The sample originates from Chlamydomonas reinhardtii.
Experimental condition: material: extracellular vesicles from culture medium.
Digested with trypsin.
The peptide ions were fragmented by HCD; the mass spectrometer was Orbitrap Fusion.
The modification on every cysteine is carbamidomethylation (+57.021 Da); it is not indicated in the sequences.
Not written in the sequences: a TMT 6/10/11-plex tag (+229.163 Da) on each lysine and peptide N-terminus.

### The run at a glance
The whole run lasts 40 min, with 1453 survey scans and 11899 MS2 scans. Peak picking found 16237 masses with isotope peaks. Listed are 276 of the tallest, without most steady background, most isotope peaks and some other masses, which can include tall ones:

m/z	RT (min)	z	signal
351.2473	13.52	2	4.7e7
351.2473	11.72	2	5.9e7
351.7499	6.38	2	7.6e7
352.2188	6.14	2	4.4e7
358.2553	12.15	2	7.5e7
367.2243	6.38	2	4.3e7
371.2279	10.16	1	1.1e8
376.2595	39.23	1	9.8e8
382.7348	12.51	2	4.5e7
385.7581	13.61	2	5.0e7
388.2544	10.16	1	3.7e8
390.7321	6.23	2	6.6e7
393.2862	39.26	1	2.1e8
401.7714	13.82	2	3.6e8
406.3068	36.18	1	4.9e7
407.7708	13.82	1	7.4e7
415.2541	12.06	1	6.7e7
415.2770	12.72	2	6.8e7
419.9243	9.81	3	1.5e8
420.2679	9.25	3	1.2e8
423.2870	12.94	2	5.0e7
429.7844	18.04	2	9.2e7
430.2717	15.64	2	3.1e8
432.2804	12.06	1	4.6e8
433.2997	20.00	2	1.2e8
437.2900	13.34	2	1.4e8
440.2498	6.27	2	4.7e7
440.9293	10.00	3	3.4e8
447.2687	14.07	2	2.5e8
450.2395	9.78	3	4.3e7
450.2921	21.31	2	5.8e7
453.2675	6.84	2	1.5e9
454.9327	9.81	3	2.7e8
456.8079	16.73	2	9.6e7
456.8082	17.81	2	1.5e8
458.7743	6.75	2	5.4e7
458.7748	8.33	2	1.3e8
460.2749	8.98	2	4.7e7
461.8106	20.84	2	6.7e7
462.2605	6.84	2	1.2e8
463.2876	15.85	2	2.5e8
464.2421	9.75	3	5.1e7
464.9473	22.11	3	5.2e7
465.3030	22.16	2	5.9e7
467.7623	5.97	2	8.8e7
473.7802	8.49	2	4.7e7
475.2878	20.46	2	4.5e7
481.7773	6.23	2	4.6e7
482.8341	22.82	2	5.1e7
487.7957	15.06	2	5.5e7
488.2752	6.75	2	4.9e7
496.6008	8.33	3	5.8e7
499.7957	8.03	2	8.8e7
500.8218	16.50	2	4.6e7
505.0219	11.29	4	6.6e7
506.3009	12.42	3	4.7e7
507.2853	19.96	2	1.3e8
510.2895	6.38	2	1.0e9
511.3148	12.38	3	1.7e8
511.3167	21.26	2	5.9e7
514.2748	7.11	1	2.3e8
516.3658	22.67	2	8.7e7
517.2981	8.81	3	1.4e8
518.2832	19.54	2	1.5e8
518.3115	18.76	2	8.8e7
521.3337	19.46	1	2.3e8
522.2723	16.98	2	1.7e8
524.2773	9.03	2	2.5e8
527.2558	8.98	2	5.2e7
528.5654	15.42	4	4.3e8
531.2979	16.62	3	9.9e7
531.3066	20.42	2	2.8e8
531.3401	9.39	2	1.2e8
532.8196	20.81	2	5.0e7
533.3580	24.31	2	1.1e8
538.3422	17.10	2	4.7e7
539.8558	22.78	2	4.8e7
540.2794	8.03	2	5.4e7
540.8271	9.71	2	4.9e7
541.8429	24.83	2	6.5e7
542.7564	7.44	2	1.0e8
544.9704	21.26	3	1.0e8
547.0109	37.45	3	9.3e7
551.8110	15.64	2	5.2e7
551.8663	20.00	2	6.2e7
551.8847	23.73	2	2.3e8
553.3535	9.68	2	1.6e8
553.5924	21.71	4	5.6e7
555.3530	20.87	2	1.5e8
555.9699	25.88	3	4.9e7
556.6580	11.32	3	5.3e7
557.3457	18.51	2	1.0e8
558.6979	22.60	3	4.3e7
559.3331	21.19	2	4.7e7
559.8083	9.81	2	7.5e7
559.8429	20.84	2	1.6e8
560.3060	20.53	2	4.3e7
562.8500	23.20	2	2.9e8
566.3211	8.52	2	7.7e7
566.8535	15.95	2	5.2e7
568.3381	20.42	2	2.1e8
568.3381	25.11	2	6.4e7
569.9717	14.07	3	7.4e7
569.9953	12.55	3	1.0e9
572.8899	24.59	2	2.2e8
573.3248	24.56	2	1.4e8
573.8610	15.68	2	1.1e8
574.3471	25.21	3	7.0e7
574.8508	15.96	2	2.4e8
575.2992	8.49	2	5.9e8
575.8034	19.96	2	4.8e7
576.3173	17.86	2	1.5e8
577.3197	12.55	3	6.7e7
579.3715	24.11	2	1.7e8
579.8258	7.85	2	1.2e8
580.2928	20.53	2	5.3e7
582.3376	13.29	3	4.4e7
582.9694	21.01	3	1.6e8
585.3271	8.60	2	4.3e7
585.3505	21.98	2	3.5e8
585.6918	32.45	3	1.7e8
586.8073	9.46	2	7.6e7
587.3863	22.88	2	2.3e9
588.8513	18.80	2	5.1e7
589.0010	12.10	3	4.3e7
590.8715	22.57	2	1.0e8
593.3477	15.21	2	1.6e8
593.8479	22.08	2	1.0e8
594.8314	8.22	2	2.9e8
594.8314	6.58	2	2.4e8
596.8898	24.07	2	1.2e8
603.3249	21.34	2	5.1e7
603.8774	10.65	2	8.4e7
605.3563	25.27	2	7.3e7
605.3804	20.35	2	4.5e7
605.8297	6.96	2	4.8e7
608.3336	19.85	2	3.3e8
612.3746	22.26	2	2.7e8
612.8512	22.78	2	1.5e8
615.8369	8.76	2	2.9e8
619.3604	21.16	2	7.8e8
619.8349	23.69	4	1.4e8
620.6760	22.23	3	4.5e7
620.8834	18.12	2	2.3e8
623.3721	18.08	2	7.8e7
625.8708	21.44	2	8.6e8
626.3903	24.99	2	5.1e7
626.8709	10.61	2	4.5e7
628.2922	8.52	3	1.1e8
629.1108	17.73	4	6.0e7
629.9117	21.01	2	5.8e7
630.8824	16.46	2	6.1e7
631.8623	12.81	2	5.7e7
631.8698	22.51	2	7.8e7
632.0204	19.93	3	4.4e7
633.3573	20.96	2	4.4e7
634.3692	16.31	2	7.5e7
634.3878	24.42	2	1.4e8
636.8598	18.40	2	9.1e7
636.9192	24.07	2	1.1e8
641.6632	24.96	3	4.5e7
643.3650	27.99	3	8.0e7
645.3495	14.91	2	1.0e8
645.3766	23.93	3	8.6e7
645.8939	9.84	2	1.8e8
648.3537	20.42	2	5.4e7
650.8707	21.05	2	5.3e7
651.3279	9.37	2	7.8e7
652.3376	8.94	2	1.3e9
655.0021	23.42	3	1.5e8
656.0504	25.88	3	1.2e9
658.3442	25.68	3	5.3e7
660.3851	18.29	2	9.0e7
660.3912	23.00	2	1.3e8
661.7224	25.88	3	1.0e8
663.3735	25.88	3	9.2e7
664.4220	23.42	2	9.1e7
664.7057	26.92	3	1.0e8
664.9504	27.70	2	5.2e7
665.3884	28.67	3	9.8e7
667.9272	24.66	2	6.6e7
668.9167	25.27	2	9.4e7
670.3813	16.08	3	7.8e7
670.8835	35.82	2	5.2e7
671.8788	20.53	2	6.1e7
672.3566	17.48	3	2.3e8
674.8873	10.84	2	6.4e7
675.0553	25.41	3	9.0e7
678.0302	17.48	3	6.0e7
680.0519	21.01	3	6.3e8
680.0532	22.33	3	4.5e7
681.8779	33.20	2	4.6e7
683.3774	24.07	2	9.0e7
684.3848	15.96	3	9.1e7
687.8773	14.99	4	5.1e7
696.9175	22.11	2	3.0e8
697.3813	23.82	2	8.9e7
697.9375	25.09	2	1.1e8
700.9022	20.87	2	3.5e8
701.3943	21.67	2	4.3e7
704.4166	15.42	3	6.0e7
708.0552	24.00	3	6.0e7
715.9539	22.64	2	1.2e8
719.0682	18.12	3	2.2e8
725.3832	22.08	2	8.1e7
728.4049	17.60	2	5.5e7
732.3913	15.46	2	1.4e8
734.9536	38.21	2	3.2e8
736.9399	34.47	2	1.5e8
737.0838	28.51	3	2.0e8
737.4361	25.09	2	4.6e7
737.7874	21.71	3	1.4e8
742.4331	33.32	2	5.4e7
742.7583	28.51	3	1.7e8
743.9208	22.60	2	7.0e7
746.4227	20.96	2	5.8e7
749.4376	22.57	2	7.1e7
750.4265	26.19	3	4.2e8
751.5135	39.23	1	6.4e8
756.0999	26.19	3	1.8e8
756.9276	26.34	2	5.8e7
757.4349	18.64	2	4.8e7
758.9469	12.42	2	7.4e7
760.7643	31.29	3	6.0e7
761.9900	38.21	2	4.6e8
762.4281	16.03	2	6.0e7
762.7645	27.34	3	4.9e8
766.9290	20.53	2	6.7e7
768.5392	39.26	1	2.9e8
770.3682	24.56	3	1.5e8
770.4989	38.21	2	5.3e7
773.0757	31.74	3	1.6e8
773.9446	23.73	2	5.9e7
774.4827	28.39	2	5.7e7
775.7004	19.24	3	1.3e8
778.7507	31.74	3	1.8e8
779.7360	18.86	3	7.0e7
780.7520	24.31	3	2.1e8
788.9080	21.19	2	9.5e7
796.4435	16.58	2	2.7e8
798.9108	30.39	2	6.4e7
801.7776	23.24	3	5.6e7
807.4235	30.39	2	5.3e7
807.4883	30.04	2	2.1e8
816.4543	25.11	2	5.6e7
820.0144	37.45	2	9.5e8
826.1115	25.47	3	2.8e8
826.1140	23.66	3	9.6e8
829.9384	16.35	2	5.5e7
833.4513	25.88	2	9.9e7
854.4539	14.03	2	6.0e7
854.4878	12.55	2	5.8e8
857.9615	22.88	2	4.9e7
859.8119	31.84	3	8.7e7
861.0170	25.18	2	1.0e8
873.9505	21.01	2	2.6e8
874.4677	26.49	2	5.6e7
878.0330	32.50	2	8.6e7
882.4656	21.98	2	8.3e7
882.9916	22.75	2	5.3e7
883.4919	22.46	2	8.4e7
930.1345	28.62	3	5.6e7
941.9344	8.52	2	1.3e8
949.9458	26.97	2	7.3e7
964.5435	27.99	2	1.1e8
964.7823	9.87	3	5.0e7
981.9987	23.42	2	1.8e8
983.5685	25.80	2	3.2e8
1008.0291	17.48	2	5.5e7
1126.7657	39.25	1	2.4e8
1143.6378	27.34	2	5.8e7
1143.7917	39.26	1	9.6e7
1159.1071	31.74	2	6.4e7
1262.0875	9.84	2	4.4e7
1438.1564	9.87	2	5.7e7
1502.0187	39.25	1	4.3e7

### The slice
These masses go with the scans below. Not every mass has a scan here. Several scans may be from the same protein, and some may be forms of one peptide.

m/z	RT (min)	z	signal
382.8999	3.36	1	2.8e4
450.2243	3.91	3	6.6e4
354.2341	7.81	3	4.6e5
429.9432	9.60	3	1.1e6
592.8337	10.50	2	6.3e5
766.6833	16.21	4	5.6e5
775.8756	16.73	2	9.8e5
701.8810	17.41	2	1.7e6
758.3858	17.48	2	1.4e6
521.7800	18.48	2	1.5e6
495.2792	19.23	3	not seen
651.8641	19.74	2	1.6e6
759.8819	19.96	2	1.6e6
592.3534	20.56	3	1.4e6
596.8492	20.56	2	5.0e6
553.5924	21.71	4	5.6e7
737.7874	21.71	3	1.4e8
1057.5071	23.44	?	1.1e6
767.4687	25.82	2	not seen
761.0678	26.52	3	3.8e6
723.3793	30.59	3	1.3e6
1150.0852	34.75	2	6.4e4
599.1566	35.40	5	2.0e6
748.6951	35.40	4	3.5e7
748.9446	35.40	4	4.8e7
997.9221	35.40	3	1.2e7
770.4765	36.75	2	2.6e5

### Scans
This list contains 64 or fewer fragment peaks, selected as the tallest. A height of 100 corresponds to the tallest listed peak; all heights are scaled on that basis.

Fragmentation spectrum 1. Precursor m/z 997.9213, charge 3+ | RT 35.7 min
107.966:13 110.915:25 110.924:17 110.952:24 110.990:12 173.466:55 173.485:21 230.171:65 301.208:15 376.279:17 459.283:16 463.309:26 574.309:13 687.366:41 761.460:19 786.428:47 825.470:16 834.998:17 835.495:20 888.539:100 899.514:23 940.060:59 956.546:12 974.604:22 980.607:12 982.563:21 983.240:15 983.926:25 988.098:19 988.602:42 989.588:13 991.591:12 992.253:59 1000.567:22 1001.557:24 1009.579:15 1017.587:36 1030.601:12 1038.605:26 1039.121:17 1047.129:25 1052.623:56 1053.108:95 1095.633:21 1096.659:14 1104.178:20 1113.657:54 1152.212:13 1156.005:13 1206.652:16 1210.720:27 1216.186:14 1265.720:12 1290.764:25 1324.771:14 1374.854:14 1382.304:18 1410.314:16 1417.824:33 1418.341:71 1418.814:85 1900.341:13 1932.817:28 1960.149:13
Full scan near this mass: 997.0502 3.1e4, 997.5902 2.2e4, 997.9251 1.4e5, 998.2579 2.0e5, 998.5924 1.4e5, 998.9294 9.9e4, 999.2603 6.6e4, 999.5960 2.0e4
Fragment ions: 230.17 tag ion, 301.21 b1, 376.28 y1, 459.28 b3, 463.31 y2, 687.37 b5, 761.46 y9 2+, 786.43 b6, 835.00 y10 2+, 835.50 y10 2+ isotope, 888.54 y6, 899.51 b7, 940.06 y12 2+, 982.56 b8-H2O, 988.10 b14 2+, 988.60 b14 2+ isotope, 991.59 PIFFKE internal, 992.25 precursor-NH3 3+, 1000.57 b8, 1017.59 y7, 1038.61 y14-NH3 2+, 1047.13 y14 2+, 1052.62 b15 2+, 1095.63 b9-H2O, 1113.66 b9, 1210.72 b10, 1374.85 y8
Match: AGTNNVLTLPIFFKEPTQVSK
Chance of being right: 99%
Protein: Uncharacterized protein (CHLRE_02g102050v5, A0A2K3E2D1)

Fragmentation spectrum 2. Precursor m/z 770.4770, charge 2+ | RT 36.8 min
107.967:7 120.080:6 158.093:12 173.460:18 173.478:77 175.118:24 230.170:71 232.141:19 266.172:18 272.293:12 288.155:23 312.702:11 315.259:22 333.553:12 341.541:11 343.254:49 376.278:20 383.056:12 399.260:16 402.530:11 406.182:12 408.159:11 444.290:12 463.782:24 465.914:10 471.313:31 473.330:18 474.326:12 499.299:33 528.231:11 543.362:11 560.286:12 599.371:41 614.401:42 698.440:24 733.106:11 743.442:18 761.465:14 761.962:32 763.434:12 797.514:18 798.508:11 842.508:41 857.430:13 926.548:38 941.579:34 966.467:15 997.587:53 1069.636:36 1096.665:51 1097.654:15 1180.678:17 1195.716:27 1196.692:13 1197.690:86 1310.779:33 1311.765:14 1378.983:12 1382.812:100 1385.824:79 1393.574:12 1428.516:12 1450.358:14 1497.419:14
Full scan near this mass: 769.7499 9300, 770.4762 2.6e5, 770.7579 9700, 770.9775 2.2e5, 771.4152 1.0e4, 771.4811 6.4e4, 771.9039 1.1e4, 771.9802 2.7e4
Fragment ions: 158.09 y1-NH3, 175.12 y1, 230.17 tag ion, 232.14 y2, 315.26 a1, 343.25 b1, 444.29 y4, 471.31 b2, 543.36 y5, 599.37 b3, 614.40 y6, 698.44 b4, 743.44 y7, 761.47 precursor-H2O 2+, 761.96 precursor-NH3 2+, 797.51 b5, 842.51 y8, 926.55 b6, 941.58 y9, 997.59 b7, 1069.64 y10, 1096.67 b8, 1180.68 y11-NH3, 1195.72 b9, 1197.69 y11
Match: LQQVVEAVVLGR
Chance of being right: 99%
Protein: S1 motif domain-containing protein (CHLRE_10g428750v5, A0A2K3D9Q2)

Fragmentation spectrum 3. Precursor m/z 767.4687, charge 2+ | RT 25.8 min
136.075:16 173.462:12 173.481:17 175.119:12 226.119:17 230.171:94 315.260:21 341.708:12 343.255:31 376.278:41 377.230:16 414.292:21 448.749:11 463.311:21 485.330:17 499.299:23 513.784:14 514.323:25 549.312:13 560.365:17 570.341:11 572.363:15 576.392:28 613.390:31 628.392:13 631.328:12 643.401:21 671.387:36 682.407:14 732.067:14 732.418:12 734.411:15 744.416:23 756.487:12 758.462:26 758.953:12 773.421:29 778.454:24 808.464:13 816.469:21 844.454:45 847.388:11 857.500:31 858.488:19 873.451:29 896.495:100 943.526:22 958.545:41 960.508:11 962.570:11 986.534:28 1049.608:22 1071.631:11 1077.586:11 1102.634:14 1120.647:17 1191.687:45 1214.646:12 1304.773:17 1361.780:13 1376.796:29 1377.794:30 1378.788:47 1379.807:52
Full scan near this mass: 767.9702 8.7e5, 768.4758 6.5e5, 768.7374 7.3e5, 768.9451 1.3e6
Fragment ions: 230.17 tag ion, 315.26 a1, 343.26 b1, 376.28 y1, 414.29 b2, 463.31 y2, 485.33 b3, 572.36 b4, 576.39 y3, 643.40 b5, 756.49 b6, 758.46 precursor-H2O 2+, 758.95 precursor-NH3 2+, 778.45 y5, 958.55 b8, 962.57 y7, 1049.61 y8, 1071.63 b9, 1102.63 y9-H2O, 1120.65 y9, 1191.69 y10
Match: IAASALSDISK
Chance of being right: 99%
Protein: PF16 (PF16, Q39587)

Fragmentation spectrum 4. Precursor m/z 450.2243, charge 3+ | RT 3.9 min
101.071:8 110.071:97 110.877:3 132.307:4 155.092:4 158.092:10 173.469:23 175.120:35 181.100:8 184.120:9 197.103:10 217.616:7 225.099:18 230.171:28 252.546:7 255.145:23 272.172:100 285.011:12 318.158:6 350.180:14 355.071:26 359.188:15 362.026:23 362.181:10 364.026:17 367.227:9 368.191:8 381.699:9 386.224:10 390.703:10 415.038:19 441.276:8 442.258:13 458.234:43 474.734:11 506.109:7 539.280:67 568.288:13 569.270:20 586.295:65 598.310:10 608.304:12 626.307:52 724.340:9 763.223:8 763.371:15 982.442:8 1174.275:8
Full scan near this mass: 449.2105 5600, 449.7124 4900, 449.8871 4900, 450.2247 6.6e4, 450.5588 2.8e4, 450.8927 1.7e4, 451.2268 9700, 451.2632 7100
Fragment ions: 101.07 imm Q, 110.07 imm H, 158.09 y1-NH3, 175.12 y1, 184.12 b1 2+, 197.10 SH-CO internal, 225.10 SH internal, 230.17 tag ion, 255.15 y2-NH3, 272.17 y2, 362.18 y6 2+, 367.23 b1, 458.23 y4, 474.73 b7 2+, 539.28 b3, 568.29 y5-H2O, 569.27 y5-NH3, 586.30 y5, 608.30 b4-H2O, 626.31 b4, 763.37 b5, 982.44 y9
Match: HGN(+0.98)SHQGEPR
Chance of being right: 98%
Protein: Keratin, type I cytoskeletal 10 (KRT10, P13645, Homo sapiens) (or a close relative), a common contaminant

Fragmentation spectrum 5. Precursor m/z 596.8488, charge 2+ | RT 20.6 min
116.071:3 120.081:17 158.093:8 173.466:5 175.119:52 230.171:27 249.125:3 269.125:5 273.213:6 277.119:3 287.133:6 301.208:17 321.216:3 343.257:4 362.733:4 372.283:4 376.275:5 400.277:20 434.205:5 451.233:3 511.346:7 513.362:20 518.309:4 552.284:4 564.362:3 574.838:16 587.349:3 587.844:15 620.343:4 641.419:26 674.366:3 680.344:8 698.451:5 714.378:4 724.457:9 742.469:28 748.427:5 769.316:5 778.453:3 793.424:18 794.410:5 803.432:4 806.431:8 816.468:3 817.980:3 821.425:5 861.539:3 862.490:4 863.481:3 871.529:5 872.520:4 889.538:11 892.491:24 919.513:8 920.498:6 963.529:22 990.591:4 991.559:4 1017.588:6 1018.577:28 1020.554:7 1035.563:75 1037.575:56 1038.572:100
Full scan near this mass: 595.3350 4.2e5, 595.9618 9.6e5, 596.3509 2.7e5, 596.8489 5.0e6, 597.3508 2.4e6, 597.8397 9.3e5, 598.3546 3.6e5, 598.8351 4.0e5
Fragment ions: 120.08 imm F, 158.09 y1-NH3, 175.12 y1, 230.17 tag ion, 249.13 TF internal, 273.21 a1, 277.12 FE internal, 287.13 y2-NH3, 301.21 b1, 372.28 a2, 400.28 b2, 434.21 y3-NH3, 451.23 y3, 513.36 b3, 552.28 y4, 587.84 precursor-H2O 2+, 641.42 b4, 680.34 y5, 724.46 b5-H2O, 742.47 b5, 793.42 y6, 861.54 a6, 871.53 b6-H2O, 872.52 b6-NH3, 889.54 b6, 892.49 y7, 990.59 a7, 1018.58 b7
Match: AVLQTFER
Chance of being right: 99%
Protein: PF16 (PF16, Q39587)

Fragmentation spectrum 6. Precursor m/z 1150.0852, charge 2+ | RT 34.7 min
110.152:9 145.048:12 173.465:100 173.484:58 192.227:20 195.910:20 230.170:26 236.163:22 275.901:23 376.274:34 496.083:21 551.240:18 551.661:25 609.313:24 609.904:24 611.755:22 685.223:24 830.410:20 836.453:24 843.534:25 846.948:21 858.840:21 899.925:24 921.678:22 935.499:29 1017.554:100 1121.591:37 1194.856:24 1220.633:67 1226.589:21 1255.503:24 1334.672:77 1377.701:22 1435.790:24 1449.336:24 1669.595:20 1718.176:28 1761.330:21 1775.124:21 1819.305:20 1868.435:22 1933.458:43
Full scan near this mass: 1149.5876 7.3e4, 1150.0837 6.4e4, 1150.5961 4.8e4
Fragment ions: none
Match: unidentified

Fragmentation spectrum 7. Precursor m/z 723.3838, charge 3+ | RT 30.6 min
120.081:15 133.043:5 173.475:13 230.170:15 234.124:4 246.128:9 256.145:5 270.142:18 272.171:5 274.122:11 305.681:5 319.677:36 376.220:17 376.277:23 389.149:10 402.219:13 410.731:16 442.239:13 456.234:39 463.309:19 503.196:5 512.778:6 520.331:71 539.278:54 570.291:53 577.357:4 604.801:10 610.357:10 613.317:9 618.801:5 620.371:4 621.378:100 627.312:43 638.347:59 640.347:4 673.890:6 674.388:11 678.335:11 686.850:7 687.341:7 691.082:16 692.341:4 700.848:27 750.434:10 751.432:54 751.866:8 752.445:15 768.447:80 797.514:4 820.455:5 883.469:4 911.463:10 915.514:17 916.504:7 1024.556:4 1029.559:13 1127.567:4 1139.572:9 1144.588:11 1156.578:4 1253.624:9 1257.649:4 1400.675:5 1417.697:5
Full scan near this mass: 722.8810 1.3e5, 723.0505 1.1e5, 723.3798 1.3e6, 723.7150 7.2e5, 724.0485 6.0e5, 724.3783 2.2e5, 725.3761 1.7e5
Fragment ions: 120.08 imm F, 133.04 imm C(cam), 230.17 tag ion, 246.13 IC-CO internal, 270.14 b3 2+, 274.12 IC internal, 319.68 b4 2+, 376.22 b5 2+, 376.28 y1, 389.15 CLD internal, 402.22 b2, 456.23 b6 2+, 463.31 y2, 503.20 CLDN internal, 512.78 b7 2+, 520.33 y3, 539.28 b3, 570.29 b8 2+, 610.36 a4, 618.80 b9-NH3 2+, 621.38 y4, 627.31 b9 2+, 638.35 b4, 700.85 b10 2+, 750.43 y5-H2O, 751.43 b5, 768.45 y5, 883.47 a6, 911.46 b6, 915.51 y6, 1024.56 b7, 1029.56 y7, 1127.57 y8-NH3, 1139.57 b8, 1144.59 y8, 1253.62 b9, 1400.68 b10, 1417.70 y10
Match: GDHVICLDNFFTGSK
Chance of being right: 90%
Protein: UDP-glucuronate decarboxylase (CHLRE_03g169400v5, A8IEW6)

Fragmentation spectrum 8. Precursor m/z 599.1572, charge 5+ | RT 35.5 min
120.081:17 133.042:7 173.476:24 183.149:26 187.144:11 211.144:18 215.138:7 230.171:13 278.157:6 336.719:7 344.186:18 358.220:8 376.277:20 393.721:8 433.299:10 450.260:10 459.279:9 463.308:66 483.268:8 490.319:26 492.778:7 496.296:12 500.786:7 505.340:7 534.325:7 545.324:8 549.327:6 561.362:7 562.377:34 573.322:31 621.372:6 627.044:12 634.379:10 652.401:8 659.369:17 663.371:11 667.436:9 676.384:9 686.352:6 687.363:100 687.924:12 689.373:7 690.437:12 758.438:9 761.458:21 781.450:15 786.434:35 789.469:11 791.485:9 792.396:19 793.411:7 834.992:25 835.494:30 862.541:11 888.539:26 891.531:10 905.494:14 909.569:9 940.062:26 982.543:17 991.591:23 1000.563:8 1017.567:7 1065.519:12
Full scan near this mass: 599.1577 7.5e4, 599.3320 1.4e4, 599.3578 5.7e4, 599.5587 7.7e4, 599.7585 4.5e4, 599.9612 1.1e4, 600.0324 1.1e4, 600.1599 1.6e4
Same neutral mass as scan 1, in a different charge state and at about the same time. Shared peaks include that scan's b6, b8, y1, y2, y6, y9 2+, y10 2+ and y12 2+.
Fragment ions: 120.08 imm F, 183.15 LP-CO internal, 187.14 LT-CO internal, 211.14 LP internal, 215.14 LT internal, 230.17 tag ion, 336.72 y4-H2O 2+, 376.28 y1, 459.28 b3, 463.31 y2, 500.79 y7-NH3 2+, 545.32 a4, 562.38 y3, 573.32 b4, 627.04 y12 3+, 634.38 FKE internal, 652.40 FFK internal, 659.37 a5, 687.36 b5, 687.92 y8 2+, 690.44 y4, 758.44 a6, 761.46 y9 2+, 781.45 FFKE internal, 786.43 b6, 791.49 y5, 834.99 y10 2+, 835.49 y10 2+ isotope, 862.54 PIFFK internal, 888.54 y6, 891.53 y11 2+, 940.06 y12 2+, 991.59 PIFFKE internal, 1000.56 b8
Match: AGTNNVLTLPIFFKEPTQVSK
Chance of being right: 99%
Protein: Uncharacterized protein (CHLRE_02g102050v5, A0A2K3E2D1)

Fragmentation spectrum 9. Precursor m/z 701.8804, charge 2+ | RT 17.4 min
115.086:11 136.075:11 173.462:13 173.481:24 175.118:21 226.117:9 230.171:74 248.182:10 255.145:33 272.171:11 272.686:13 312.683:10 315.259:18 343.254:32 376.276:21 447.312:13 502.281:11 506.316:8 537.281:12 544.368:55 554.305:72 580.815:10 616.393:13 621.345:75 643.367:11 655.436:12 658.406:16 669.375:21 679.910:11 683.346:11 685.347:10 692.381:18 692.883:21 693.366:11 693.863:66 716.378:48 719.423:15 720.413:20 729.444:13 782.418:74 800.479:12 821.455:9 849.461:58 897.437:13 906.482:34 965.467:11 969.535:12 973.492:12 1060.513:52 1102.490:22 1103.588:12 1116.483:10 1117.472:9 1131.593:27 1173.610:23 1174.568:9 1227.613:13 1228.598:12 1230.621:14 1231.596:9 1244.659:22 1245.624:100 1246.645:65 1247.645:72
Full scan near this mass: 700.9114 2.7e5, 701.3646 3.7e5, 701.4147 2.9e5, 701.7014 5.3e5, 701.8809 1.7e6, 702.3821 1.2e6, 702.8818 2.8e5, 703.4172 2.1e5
Fragment ions: 136.08 imm Y, 175.12 y1, 230.17 tag ion, 255.15 y2-NH3, 272.17 y2, 315.26 a1, 343.25 b1, 506.32 b2, 537.28 y5-NH3, 554.31 y5, 621.35 b3, 683.35 y6, 692.88 precursor-H2O 2+, 693.37 precursor-NH3 2+, 720.41 b4, 782.42 y7, 849.46 b5, 897.44 y8, 906.48 b6, 1060.51 y9, 1103.59 a8, 1131.59 b8
Match: LYDVEGPQPR
Chance of being right: 99%
Protein: Small-subunit processome Utp21 domain-containing protein (CHLRE_10g466250v5, A0A2K3DCA0)

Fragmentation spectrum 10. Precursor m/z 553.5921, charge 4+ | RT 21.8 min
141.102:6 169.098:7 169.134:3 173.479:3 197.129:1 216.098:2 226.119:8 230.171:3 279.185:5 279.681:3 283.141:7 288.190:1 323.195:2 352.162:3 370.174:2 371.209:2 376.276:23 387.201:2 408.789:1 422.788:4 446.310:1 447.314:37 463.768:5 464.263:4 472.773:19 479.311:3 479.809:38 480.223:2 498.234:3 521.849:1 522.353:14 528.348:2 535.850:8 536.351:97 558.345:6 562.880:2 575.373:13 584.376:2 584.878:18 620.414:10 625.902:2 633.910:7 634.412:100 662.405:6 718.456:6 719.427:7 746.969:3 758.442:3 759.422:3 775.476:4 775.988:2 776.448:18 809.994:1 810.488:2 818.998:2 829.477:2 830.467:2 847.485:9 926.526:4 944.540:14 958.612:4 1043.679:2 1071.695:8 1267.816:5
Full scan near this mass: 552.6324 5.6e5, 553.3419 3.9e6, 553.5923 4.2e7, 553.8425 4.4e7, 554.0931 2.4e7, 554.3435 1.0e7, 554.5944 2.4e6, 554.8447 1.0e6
Fragment ions: 141.10 PA-CO internal, 169.10 PA internal, 169.13 PV-CO internal, 197.13 PV internal, 216.10 SQ internal, 226.12 PAG internal, 230.17 tag ion, 283.14 PAGG internal, 288.19 y3 2+, 323.20 y4-NH3 2+, 370.17 PAGGS internal, 376.28 y1, 422.79 b4 2+, 447.31 y2, 463.77 y8-H2O 2+, 464.26 y8-NH3 2+, 472.77 y8 2+, 479.81 b5 2+, 498.23 PAGGSQ internal, 536.35 b6 2+, 558.35 y3-NH3, 575.37 y3, 584.88 b7 2+, 625.90 b8-NH3 2+, 634.41 b8 2+, 662.41 y4, 718.46 b10 2+, 719.43 y5, 746.97 b11 2+, 758.44 y6-H2O, 759.42 y6-NH3, 775.48 b12 2+, 776.45 y6, 809.99 b13-H2O 2+, 810.49 b13-NH3 2+, 819.00 b13 2+, 829.48 y7-H2O, 847.49 y7, 926.53 y8-H2O, 944.54 y8, 958.61 b5, 1071.70 b6, 1267.82 b8
Match: KSGINLPVPAGGSQAK
Chance of being right: 99%
Protein: Uncharacterized protein (CHLRE_02g102050v5, A0A2K3E2D1)

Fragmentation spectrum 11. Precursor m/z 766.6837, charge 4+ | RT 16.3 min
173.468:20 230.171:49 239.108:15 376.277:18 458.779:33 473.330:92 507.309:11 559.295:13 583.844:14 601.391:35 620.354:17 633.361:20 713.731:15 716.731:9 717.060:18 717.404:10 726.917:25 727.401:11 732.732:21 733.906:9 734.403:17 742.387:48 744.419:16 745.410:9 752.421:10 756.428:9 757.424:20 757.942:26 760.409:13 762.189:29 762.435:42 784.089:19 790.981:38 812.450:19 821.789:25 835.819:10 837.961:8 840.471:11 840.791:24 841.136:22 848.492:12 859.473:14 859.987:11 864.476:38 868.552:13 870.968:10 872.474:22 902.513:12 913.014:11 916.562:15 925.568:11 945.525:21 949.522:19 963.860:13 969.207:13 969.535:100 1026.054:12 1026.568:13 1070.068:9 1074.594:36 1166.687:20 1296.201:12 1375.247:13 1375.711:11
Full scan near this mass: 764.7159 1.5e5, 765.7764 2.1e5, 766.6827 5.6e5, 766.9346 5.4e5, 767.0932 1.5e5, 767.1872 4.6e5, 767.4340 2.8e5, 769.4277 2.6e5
Fragment ions: 230.17 tag ion, 376.28 y1, 458.78 b4 2+, 473.33 y2, 507.31 b5 2+, 559.30 b3, 583.84 y11 2+, 601.39 y4, 620.35 b7 2+, 633.36 b11 3+, 713.73 b14 3+, 716.73 y18 3+, 717.06 y18 3+ isotope, 732.73 b15 3+, 742.39 b9 2+, 762.19 precursor-H2O 4+, 762.44 precursor-NH3 4+, 784.09 b17 3+, 790.98 y13 2+, 821.79 b18 3+, 835.82 y19 3+, 840.79 b19 3+, 848.49 y14 2+, 864.48 b20 3+, 868.55 y7, 902.51 y21 3+, 913.01 y15 2+, 916.56 b4, 925.57 y8, 949.52 b11 2+, 1026.05 y17 2+, 1026.57 b13 2+, 1070.07 b14 2+, 1074.59 y18 2+, 1166.69 y11, 1296.20 b20 2+
Match: EAEKPPEEDGKPGSGPGLGAPK
Chance of being right: 99%
Protein: Eukaryotic translation initiation factor 3 subunit G (CHLRE_06g269450v5, A0A2K3DN75)

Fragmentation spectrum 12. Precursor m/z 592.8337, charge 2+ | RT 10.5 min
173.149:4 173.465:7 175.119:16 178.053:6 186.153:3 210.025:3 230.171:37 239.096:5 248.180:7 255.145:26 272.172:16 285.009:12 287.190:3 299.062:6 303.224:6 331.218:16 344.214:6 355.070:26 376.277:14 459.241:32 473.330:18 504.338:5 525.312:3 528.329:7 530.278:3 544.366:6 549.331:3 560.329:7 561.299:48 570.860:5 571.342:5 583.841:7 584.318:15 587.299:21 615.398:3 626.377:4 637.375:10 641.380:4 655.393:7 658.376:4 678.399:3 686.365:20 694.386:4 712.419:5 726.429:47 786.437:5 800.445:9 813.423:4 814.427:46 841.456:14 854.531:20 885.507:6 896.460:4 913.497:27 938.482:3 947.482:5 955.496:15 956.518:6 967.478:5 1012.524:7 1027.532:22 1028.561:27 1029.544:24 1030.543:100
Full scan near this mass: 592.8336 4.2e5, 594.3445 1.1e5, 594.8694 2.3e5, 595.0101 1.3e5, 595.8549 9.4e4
Fragment ions: 175.12 y1, 230.17 tag ion, 255.15 y2-NH3, 272.17 y2, 344.21 b1, 459.24 b2, 530.28 b3, 584.32 precursor-NH3 2+, 587.30 b4, 655.39 y6, 658.38 a5, 686.37 b5, 726.43 y7, 786.44 a6, 814.43 b6, 841.46 y8, 913.50 b7
Match: NDAGVQVPR
Chance of being right: 99%
Protein: Glycosyl transferase 48 domain-containing protein (CHLRE_06g302050v5, A0A2K3DR12)

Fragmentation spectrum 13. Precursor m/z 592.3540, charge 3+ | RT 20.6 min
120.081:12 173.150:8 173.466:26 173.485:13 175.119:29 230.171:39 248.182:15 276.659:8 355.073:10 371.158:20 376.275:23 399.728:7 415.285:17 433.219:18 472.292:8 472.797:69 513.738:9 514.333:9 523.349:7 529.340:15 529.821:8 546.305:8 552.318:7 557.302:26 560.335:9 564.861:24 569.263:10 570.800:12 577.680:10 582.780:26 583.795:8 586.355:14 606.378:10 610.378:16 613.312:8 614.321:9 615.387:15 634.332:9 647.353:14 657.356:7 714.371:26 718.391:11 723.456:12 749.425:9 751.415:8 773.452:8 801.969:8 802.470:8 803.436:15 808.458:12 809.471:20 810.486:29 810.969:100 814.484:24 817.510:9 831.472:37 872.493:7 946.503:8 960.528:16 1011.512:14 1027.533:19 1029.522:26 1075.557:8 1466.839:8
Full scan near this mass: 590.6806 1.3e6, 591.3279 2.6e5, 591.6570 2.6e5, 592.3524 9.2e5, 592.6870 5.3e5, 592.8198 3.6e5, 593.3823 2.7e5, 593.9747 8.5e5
Fragment ions: 175.12 y1, 230.17 tag ion, 415.29 b3 2+, 433.22 y5, 472.80 b4 2+, 529.34 b5 2+, 546.31 y6, 564.86 b6 2+, 586.36 precursor-H2O 3+, 606.38 b7-H2O 2+, 615.39 b7 2+, 647.35 y7, 718.39 y8, 831.47 y9, 946.50 y10, 1075.56 y11
Match: KIEDLATIGGGSR
Chance of being right: 99%
Protein: Protein kinase domain-containing protein (CHLRE_10g464100v5, A0A2K3DC36)

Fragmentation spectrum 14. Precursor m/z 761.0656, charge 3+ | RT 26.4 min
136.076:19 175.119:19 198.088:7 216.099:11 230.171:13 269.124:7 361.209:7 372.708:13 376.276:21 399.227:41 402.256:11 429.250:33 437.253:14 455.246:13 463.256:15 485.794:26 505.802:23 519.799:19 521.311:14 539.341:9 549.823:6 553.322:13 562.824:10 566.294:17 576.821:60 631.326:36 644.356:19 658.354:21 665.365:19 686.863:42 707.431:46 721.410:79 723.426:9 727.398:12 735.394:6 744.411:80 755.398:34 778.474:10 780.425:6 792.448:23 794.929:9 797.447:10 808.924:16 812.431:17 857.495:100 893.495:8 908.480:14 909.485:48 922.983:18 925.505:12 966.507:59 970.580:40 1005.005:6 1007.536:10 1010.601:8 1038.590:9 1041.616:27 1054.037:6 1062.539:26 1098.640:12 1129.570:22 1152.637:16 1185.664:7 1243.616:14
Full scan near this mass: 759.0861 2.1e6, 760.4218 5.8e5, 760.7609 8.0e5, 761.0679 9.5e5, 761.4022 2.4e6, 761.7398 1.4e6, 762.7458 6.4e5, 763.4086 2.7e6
Fragment ions: 136.08 imm Y, 175.12 y1, 230.17 tag ion, 399.23 b5 2+, 437.25 y3, 455.25 y7 2+, 463.26 b7 2+, 519.80 b8 2+, 566.29 y4, 576.82 b9 2+, 658.35 b10 2+, 665.37 y5, 686.86 b11 2+, 735.39 b12 2+, 755.40 precursor-NH3 3+, 780.43 b5-NH3, 797.45 b5, 808.92 b13 2+, 812.43 y6, 908.48 b7-NH3, 909.49 y7, 922.98 b15 2+, 925.51 b7, 966.51 y8, 1010.60 a8, 1038.59 b8, 1054.04 b17 2+, 1129.57 y9, 1152.64 b9, 1243.62 y10
Match: QRPADAGLNYGPFVEYVR
Chance of being right: 90%
Protein: Uncharacterized protein (CHLRE_02g102050v5, A0A2K3E2D1)

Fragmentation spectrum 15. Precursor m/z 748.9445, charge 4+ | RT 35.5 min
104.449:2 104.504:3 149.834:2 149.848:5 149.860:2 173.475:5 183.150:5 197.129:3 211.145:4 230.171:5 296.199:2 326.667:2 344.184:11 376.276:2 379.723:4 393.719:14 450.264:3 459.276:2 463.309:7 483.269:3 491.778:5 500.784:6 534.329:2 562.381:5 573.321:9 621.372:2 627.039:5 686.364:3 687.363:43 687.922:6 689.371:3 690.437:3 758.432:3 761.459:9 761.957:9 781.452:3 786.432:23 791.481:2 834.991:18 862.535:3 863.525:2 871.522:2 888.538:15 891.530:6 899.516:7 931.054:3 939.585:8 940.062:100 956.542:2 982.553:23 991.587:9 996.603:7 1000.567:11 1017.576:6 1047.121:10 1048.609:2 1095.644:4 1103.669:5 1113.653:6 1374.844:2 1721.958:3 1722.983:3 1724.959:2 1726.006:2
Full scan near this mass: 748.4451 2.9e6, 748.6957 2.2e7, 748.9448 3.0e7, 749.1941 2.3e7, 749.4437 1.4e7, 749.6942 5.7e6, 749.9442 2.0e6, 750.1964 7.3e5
Fragment ions: 183.15 LP-CO internal, 211.15 LP internal, 230.17 tag ion, 376.28 y1, 459.28 b3, 463.31 y2, 500.78 y7-NH3 2+, 562.38 y3, 573.32 b4, 627.04 y12 3+, 687.36 b5, 687.92 y8 2+, 690.44 y4, 758.43 a6, 761.46 y9 2+, 761.96 y9 2+ isotope, 786.43 b6, 791.48 y5, 834.99 y10 2+, 862.54 PIFFK internal, 871.52 a7, 888.54 y6, 891.53 y11 2+, 899.52 b7, 931.05 y12-H2O 2+, 940.06 y12 2+, 982.55 b8-H2O, 991.59 PIFFKE internal, 996.60 y13 2+, 1000.57 b8, 1017.58 y7, 1047.12 y14 2+, 1095.64 b9-H2O, 1103.67 y15 2+, 1113.65 b9, 1374.84 y8
Match: AGTNNVLTLPIFFKEPTQVSK with an M+1 precursor
Chance of being right: 99%
Protein: Uncharacterized protein (CHLRE_02g102050v5, A0A2K3E2D1)

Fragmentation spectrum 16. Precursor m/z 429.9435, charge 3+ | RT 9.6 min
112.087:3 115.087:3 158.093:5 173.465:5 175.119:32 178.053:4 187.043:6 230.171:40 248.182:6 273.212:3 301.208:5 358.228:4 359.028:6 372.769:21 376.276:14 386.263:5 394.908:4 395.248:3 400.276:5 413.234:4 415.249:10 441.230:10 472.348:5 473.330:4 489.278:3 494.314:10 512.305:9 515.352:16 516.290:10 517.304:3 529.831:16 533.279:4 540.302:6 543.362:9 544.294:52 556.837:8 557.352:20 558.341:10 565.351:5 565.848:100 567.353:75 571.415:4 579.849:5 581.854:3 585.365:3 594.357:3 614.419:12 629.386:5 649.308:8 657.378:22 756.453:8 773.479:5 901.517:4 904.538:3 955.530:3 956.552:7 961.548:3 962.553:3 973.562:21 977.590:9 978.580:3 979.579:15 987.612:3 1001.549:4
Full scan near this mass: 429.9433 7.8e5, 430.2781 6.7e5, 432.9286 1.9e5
Fragment ions: 112.09 imm R-NH3, 158.09 y1-NH3, 175.12 y1, 230.17 tag ion, 273.21 a1, 301.21 b1, 358.23 b2, 372.77 y4 2+, 415.25 b3, 494.31 y7 2+, 515.35 y2-NH3, 544.29 b4, 557.35 b7 2+, 614.42 y3-NH3, 629.39 a5, 657.38 b5, 756.45 b6, 987.61 y7
Match: AGGEIVKR
Chance of being right: 99%
Protein: SAC domain-containing protein (CHLRE_09g388750v5, A0A2K3DDN4)

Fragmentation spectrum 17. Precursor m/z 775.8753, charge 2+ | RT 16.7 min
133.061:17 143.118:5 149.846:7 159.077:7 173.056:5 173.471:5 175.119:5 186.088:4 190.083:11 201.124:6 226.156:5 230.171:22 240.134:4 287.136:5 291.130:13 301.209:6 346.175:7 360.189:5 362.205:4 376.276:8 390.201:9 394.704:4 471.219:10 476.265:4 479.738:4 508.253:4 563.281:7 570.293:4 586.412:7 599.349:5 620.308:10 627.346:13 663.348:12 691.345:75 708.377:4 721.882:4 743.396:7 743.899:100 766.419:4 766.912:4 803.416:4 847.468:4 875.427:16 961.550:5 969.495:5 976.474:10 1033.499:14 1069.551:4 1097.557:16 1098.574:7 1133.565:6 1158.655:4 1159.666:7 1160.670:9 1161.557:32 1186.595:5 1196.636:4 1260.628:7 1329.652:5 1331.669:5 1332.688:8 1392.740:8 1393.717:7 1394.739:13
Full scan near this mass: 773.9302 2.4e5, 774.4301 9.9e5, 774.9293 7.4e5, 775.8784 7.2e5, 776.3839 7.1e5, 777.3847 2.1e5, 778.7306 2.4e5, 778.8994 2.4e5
Fragment ions: 133.06 y1, 173.06 y2-NH3, 190.08 y2, 230.17 tag ion, 287.14 TGQ internal, 291.13 y3, 390.20 y4, 471.22 PSTGQ internal, 563.28 b2, 570.29 PSTGQV internal, 620.31 b3, 627.35 b4-CH4SO, 663.35 a4, 691.35 b4, 875.43 b6, 969.50 b8-CH4SO, 976.47 b7, 1033.50 b8, 1097.56 b9-CH4SO, 1133.57 a9, 1161.56 b9, 1260.63 b10
Match: WM(+15.99)GAPSTGQVTGN
Chance of being right: 60%
Could also be: W(+15.99)MGAPSTGQVTGN [40%]
Protein: Uncharacterized protein (CHLRE_02g102050v5, A0A2K3E2D1)

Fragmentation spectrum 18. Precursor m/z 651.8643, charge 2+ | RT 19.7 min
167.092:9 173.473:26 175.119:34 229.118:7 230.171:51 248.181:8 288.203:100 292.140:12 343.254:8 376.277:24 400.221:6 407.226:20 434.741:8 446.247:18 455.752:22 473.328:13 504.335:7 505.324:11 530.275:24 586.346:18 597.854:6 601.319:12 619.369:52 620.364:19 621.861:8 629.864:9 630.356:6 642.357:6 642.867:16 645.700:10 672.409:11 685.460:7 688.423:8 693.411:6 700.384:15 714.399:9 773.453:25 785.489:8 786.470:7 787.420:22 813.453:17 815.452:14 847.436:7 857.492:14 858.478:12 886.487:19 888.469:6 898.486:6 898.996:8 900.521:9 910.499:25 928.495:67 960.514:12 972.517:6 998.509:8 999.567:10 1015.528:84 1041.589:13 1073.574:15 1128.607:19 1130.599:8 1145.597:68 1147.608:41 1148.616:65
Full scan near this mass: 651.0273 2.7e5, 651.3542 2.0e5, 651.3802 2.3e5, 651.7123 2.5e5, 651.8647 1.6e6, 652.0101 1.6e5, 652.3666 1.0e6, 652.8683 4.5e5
Fragment ions: 175.12 y1, 230.17 tag ion, 400.22 y3-NH3, 530.28 b4, 601.32 b5, 642.87 precursor-H2O 2+, 714.40 b6, 773.45 y7, 815.45 b7, 886.49 b8, 888.47 y8, 998.51 y10-H2O, 999.57 b9, 1128.61 b10
Match: GGADALTALER
Chance of being right: 90%
Protein: S1 motif domain-containing protein (CHLRE_10g428750v5, A0A2K3D9Q2)

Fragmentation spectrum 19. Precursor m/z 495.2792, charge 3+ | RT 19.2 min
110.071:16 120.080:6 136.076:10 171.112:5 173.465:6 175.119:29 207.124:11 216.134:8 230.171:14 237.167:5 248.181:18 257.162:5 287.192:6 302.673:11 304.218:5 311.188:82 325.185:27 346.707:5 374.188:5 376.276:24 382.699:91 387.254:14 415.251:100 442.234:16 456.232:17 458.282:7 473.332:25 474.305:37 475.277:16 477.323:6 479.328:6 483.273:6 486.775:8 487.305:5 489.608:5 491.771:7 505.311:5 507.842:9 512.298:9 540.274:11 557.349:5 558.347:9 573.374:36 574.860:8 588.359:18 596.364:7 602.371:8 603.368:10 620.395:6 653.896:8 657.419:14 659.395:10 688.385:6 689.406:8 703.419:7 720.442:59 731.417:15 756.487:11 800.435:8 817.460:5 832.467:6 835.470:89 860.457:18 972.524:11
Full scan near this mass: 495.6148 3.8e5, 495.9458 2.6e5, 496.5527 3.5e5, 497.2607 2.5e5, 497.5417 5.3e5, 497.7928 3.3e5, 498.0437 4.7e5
Fragment ions: 110.07 imm H, 120.08 imm F, 175.12 y1, 230.17 tag ion, 257.16 y2-NH3, 287.19 b1, 325.19 b4 2+, 374.19 b5-NH3 2+, 382.70 b5 2+, 387.25 a2, 415.25 b2, 456.23 b6 2+, 474.31 y4, 489.61 precursor-NH3 3+, 512.30 b3, 540.27 b8-H2O 2+, 573.37 y5, 703.42 y6-NH3, 720.44 y6, 817.46 y7-H2O, 835.47 y7, 972.52 y8
Match: GQPHDFVSLVR
Chance of being right: 99%
Protein: Uncharacterized protein (CHLRE_09g414200v5, A8J4X1)

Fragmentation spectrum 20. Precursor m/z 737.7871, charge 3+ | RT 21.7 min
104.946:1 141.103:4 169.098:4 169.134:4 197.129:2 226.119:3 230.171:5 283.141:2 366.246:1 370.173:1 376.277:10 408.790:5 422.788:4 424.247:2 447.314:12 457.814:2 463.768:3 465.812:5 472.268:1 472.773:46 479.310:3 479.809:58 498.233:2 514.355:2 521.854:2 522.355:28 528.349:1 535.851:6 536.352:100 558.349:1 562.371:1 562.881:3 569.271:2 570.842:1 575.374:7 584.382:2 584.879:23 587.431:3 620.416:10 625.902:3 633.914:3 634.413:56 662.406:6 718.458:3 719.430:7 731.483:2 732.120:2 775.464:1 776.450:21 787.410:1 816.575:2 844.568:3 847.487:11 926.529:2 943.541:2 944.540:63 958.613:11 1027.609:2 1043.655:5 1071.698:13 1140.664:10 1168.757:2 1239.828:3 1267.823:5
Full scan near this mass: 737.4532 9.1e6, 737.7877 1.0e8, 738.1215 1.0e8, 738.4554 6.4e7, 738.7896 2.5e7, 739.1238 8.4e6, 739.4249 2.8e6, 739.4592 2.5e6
Same neutral mass as scan 10, in a different charge state and at about the same time. The peaks in common include scan 10's y2, y3, y4, y5, y6, y7, y8 and y8 2+.
Fragment ions: 141.10 PA-CO internal, 169.10 PA internal, 169.13 PV-CO internal, 197.13 PV internal, 226.12 PAG internal, 230.17 tag ion, 283.14 PAGG internal, 366.25 b3 2+, 370.17 PAGGS internal, 376.28 y1, 422.79 b4 2+, 424.25 y7 2+, 447.31 y2, 463.77 y8-H2O 2+, 472.77 y8 2+, 479.81 b5 2+, 498.23 PAGGSQ internal, 536.35 b6 2+, 558.35 y3-NH3, 575.37 y3, 584.88 b7 2+, 587.43 b1, 625.90 b8-NH3 2+, 634.41 b8 2+, 662.41 y4, 718.46 b10 2+, 719.43 y5, 731.48 b3, 732.12 precursor-NH3 3+, 776.45 y6, 816.58 a4, 844.57 b4, 847.49 y7, 926.53 y8-H2O, 944.54 y8, 958.61 b5, 1071.70 b6, 1140.66 y10, 1168.76 b7, 1239.83 a8, 1267.82 b8
Match: KSGINLPVPAGGSQAK
Chance of being right: 99%
Protein: Uncharacterized protein (CHLRE_02g102050v5, A0A2K3E2D1)

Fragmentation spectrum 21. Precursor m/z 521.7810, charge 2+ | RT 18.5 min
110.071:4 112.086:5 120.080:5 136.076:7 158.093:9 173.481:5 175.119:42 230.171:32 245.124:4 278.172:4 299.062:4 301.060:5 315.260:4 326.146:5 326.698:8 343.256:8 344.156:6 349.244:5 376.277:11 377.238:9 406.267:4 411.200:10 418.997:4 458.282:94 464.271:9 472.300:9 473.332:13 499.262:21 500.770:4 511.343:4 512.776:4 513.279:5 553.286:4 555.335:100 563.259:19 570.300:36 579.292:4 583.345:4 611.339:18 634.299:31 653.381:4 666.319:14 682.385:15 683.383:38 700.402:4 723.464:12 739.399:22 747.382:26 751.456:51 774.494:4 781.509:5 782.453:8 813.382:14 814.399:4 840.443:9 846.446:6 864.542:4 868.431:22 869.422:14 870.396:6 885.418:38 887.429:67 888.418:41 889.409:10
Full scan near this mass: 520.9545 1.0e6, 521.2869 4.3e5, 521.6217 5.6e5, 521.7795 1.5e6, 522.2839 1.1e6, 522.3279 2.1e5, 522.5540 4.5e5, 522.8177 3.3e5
Fragment ions: 112.09 imm R-NH3, 120.08 imm F, 158.09 y1-NH3, 175.12 y1, 230.17 tag ion, 344.16 y3-NH3, 349.24 a1, 377.24 b1, 464.27 b2, 512.78 precursor-H2O 2+, 513.28 precursor-H2O 2+ isotope, 579.29 y5, 583.35 a3, 611.34 b3, 666.32 y6, 682.39 b4, 739.40 b5, 840.44 a6, 868.43 b6
Match: FSFAGER
Chance of being right: 99%
Protein: Carboxypeptidase (CHLRE_07g313164v5, A0A2K3DIG9)

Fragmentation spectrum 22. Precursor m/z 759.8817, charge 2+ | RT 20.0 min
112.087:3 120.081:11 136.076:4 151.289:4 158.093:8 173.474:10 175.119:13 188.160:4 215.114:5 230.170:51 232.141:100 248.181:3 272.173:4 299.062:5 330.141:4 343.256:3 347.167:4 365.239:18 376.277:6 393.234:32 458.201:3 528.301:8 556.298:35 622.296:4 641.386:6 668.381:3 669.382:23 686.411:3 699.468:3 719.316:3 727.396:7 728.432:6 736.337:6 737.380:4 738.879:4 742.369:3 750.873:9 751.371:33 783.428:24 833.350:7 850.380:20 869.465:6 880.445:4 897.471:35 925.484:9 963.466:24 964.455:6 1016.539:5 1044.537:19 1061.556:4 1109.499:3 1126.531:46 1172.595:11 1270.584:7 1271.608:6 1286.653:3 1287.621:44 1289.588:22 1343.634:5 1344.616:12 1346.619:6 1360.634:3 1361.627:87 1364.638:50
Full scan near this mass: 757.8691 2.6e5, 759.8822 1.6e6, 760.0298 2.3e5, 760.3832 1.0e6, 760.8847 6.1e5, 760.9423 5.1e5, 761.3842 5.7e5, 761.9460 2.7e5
Fragment ions: 112.09 imm R-NH3, 120.08 imm F, 136.08 imm Y, 158.09 y1-NH3, 175.12 y1, 215.11 y2-NH3, 230.17 tag ion, 232.14 y2, 330.14 y3-NH3, 347.17 y3, 365.24 a1, 393.23 b1, 458.20 y4-NH3, 528.30 a2, 556.30 b2, 622.30 y5, 641.39 a3, 669.38 b3, 719.32 y6-NH3, 736.34 y6, 750.87 precursor-H2O 2+, 751.37 precursor-NH3 2+, 783.43 b4, 833.35 y7-NH3, 850.38 y7, 880.45 b5-NH3, 897.47 b5, 963.47 y8, 1016.54 a6, 1044.54 b6, 1109.50 y9-NH3, 1126.53 y9, 1172.60 b7, 1287.62 b8
Match: YYLNNFQDGR
Chance of being right: 99%
Protein: SAC domain-containing protein (CHLRE_09g388750v5, A0A2K3DDN4)

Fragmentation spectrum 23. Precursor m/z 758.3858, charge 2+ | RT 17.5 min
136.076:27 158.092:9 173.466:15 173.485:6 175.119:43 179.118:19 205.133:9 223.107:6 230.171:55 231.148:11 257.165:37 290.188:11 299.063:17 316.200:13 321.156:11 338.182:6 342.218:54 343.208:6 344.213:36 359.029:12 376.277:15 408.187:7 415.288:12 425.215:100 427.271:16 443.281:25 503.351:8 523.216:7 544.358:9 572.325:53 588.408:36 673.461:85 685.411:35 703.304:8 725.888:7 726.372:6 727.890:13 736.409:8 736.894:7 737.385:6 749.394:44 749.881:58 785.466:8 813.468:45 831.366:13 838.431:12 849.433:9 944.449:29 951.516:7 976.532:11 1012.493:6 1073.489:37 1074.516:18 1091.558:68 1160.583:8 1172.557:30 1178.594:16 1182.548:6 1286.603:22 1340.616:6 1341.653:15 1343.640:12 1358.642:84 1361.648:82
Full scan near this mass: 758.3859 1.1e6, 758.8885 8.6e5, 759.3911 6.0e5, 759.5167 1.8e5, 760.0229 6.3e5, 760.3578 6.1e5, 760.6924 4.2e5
Fragment ions: 136.08 imm Y, 158.09 y1-NH3, 175.12 y1, 230.17 tag ion, 321.16 y2-NH3, 338.18 y2, 344.21 b1, 408.19 y3-NH3, 415.29 a2, 425.22 y3, 443.28 b2, 523.22 y4-NH3, 572.33 b3, 685.41 b4, 703.30 y5, 813.47 b5, 831.37 y6, 944.45 y7, 976.53 b6, 1073.49 y8, 1091.56 b7, 1160.58 b8-H2O, 1172.56 y9, 1178.59 b8, 1341.65 b9
Match: NVELQYDSYR
Chance of being right: 99%
Protein: Uncharacterized protein (CHLRE_09g414200v5, A8J4X1)

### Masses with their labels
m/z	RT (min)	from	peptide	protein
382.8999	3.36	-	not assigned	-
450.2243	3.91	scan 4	HGN(+0.98)SHQGEPR	KRT10 of Homo sapiens (or a close relative), a contaminant
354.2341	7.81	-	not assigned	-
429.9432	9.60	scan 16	AGGEIVKR	SAC domain-containing protein (A0A2K3DDN4)
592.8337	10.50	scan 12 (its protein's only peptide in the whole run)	NDAGVQVPR	Glycosyl transferase 48 domain-containing protein (A0A2K3DR12) (rests on one peptide)
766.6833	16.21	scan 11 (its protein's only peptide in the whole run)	EAEKPPEEDGKPGSGPGLGAPK	Eukaryotic translation initiation factor 3 subunit G (A0A2K3DN75) (rests on one peptide)
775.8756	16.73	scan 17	WM(+15.99)GAPSTGQVTGN (site uncertain)	Uncharacterized protein (A0A2K3E2D1)
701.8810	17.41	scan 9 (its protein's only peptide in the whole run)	LYDVEGPQPR	Small-subunit processome Utp21 domain-containing protein (A0A2K3DCA0) (rests on one peptide)
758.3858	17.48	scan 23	NVELQYDSYR	Uncharacterized protein (A8J4X1)
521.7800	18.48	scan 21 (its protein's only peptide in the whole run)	FSFAGER	Carboxypeptidase (A0A2K3DIG9) (rests on one peptide)
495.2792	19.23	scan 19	GQPHDFVSLVR	Uncharacterized protein (A8J4X1)
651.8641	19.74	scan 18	GGADALTALER	S1 motif domain-containing protein (A0A2K3D9Q2)
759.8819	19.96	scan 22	YYLNNFQDGR	SAC domain-containing protein (A0A2K3DDN4)
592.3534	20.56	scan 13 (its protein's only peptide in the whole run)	KIEDLATIGGGSR	Protein kinase domain-containing protein (A0A2K3DC36) (rests on one peptide)
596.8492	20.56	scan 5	AVLQTFER	PF16
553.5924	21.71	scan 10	KSGINLPVPAGGSQAK	Uncharacterized protein (A0A2K3E2D1)
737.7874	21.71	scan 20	KSGINLPVPAGGSQAK	Uncharacterized protein (A0A2K3E2D1)
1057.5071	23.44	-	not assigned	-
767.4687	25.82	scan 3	IAASALSDISK	PF16
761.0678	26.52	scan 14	QRPADAGLNYGPFVEYVR	Uncharacterized protein (A0A2K3E2D1)
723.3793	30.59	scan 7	GDHVICLDNFFTGSK	UDP-glucuronate decarboxylase (A8IEW6)
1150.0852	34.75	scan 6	not assigned	-
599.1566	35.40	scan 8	AGTNNVLTLPIFFKEPTQVSK	Uncharacterized protein (A0A2K3E2D1)
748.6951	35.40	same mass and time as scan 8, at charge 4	AGTNNVLTLPIFFKEPTQVSK	Uncharacterized protein (A0A2K3E2D1)
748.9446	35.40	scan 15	AGTNNVLTLPIFFKEPTQVSK with an M+1 precursor	Uncharacterized protein (A0A2K3E2D1)
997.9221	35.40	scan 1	AGTNNVLTLPIFFKEPTQVSK	Uncharacterized protein (A0A2K3E2D1)
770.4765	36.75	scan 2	LQQVVEAVVLGR	S1 motif domain-containing protein (A0A2K3D9Q2)

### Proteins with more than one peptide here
- Scans 1, 8, 10, 14, 15, 17 and 20: 4 peptides of Uncharacterized protein (CHLRE_02g102050v5, A0A2K3E2D1). These scans cover residues 730-750, 769-781, 809-824 and 842-859 of its 883 residues.
- Scans 2 and 18: 2 peptides of S1 motif domain-containing protein (CHLRE_10g428750v5, A0A2K3D9Q2). These scans cover residues 45-55 and 1268-1279 of its 2183 residues.
- Scans 3 and 5: 2 peptides of PF16 (PF16, Q39587). These scans cover residues 5-12 and 186-196 of its 566 residues.
- Scans 16 and 22: 2 peptides of SAC domain-containing protein (CHLRE_09g388750v5, A0A2K3DDN4). These scans cover residues 386-393 and 498-507 of its 640 residues.
- Scans 19 and 23: 2 peptides of Uncharacterized protein (CHLRE_09g414200v5, A8J4X1). These scans cover residues 86-96 and 116-125 of its 320 residues.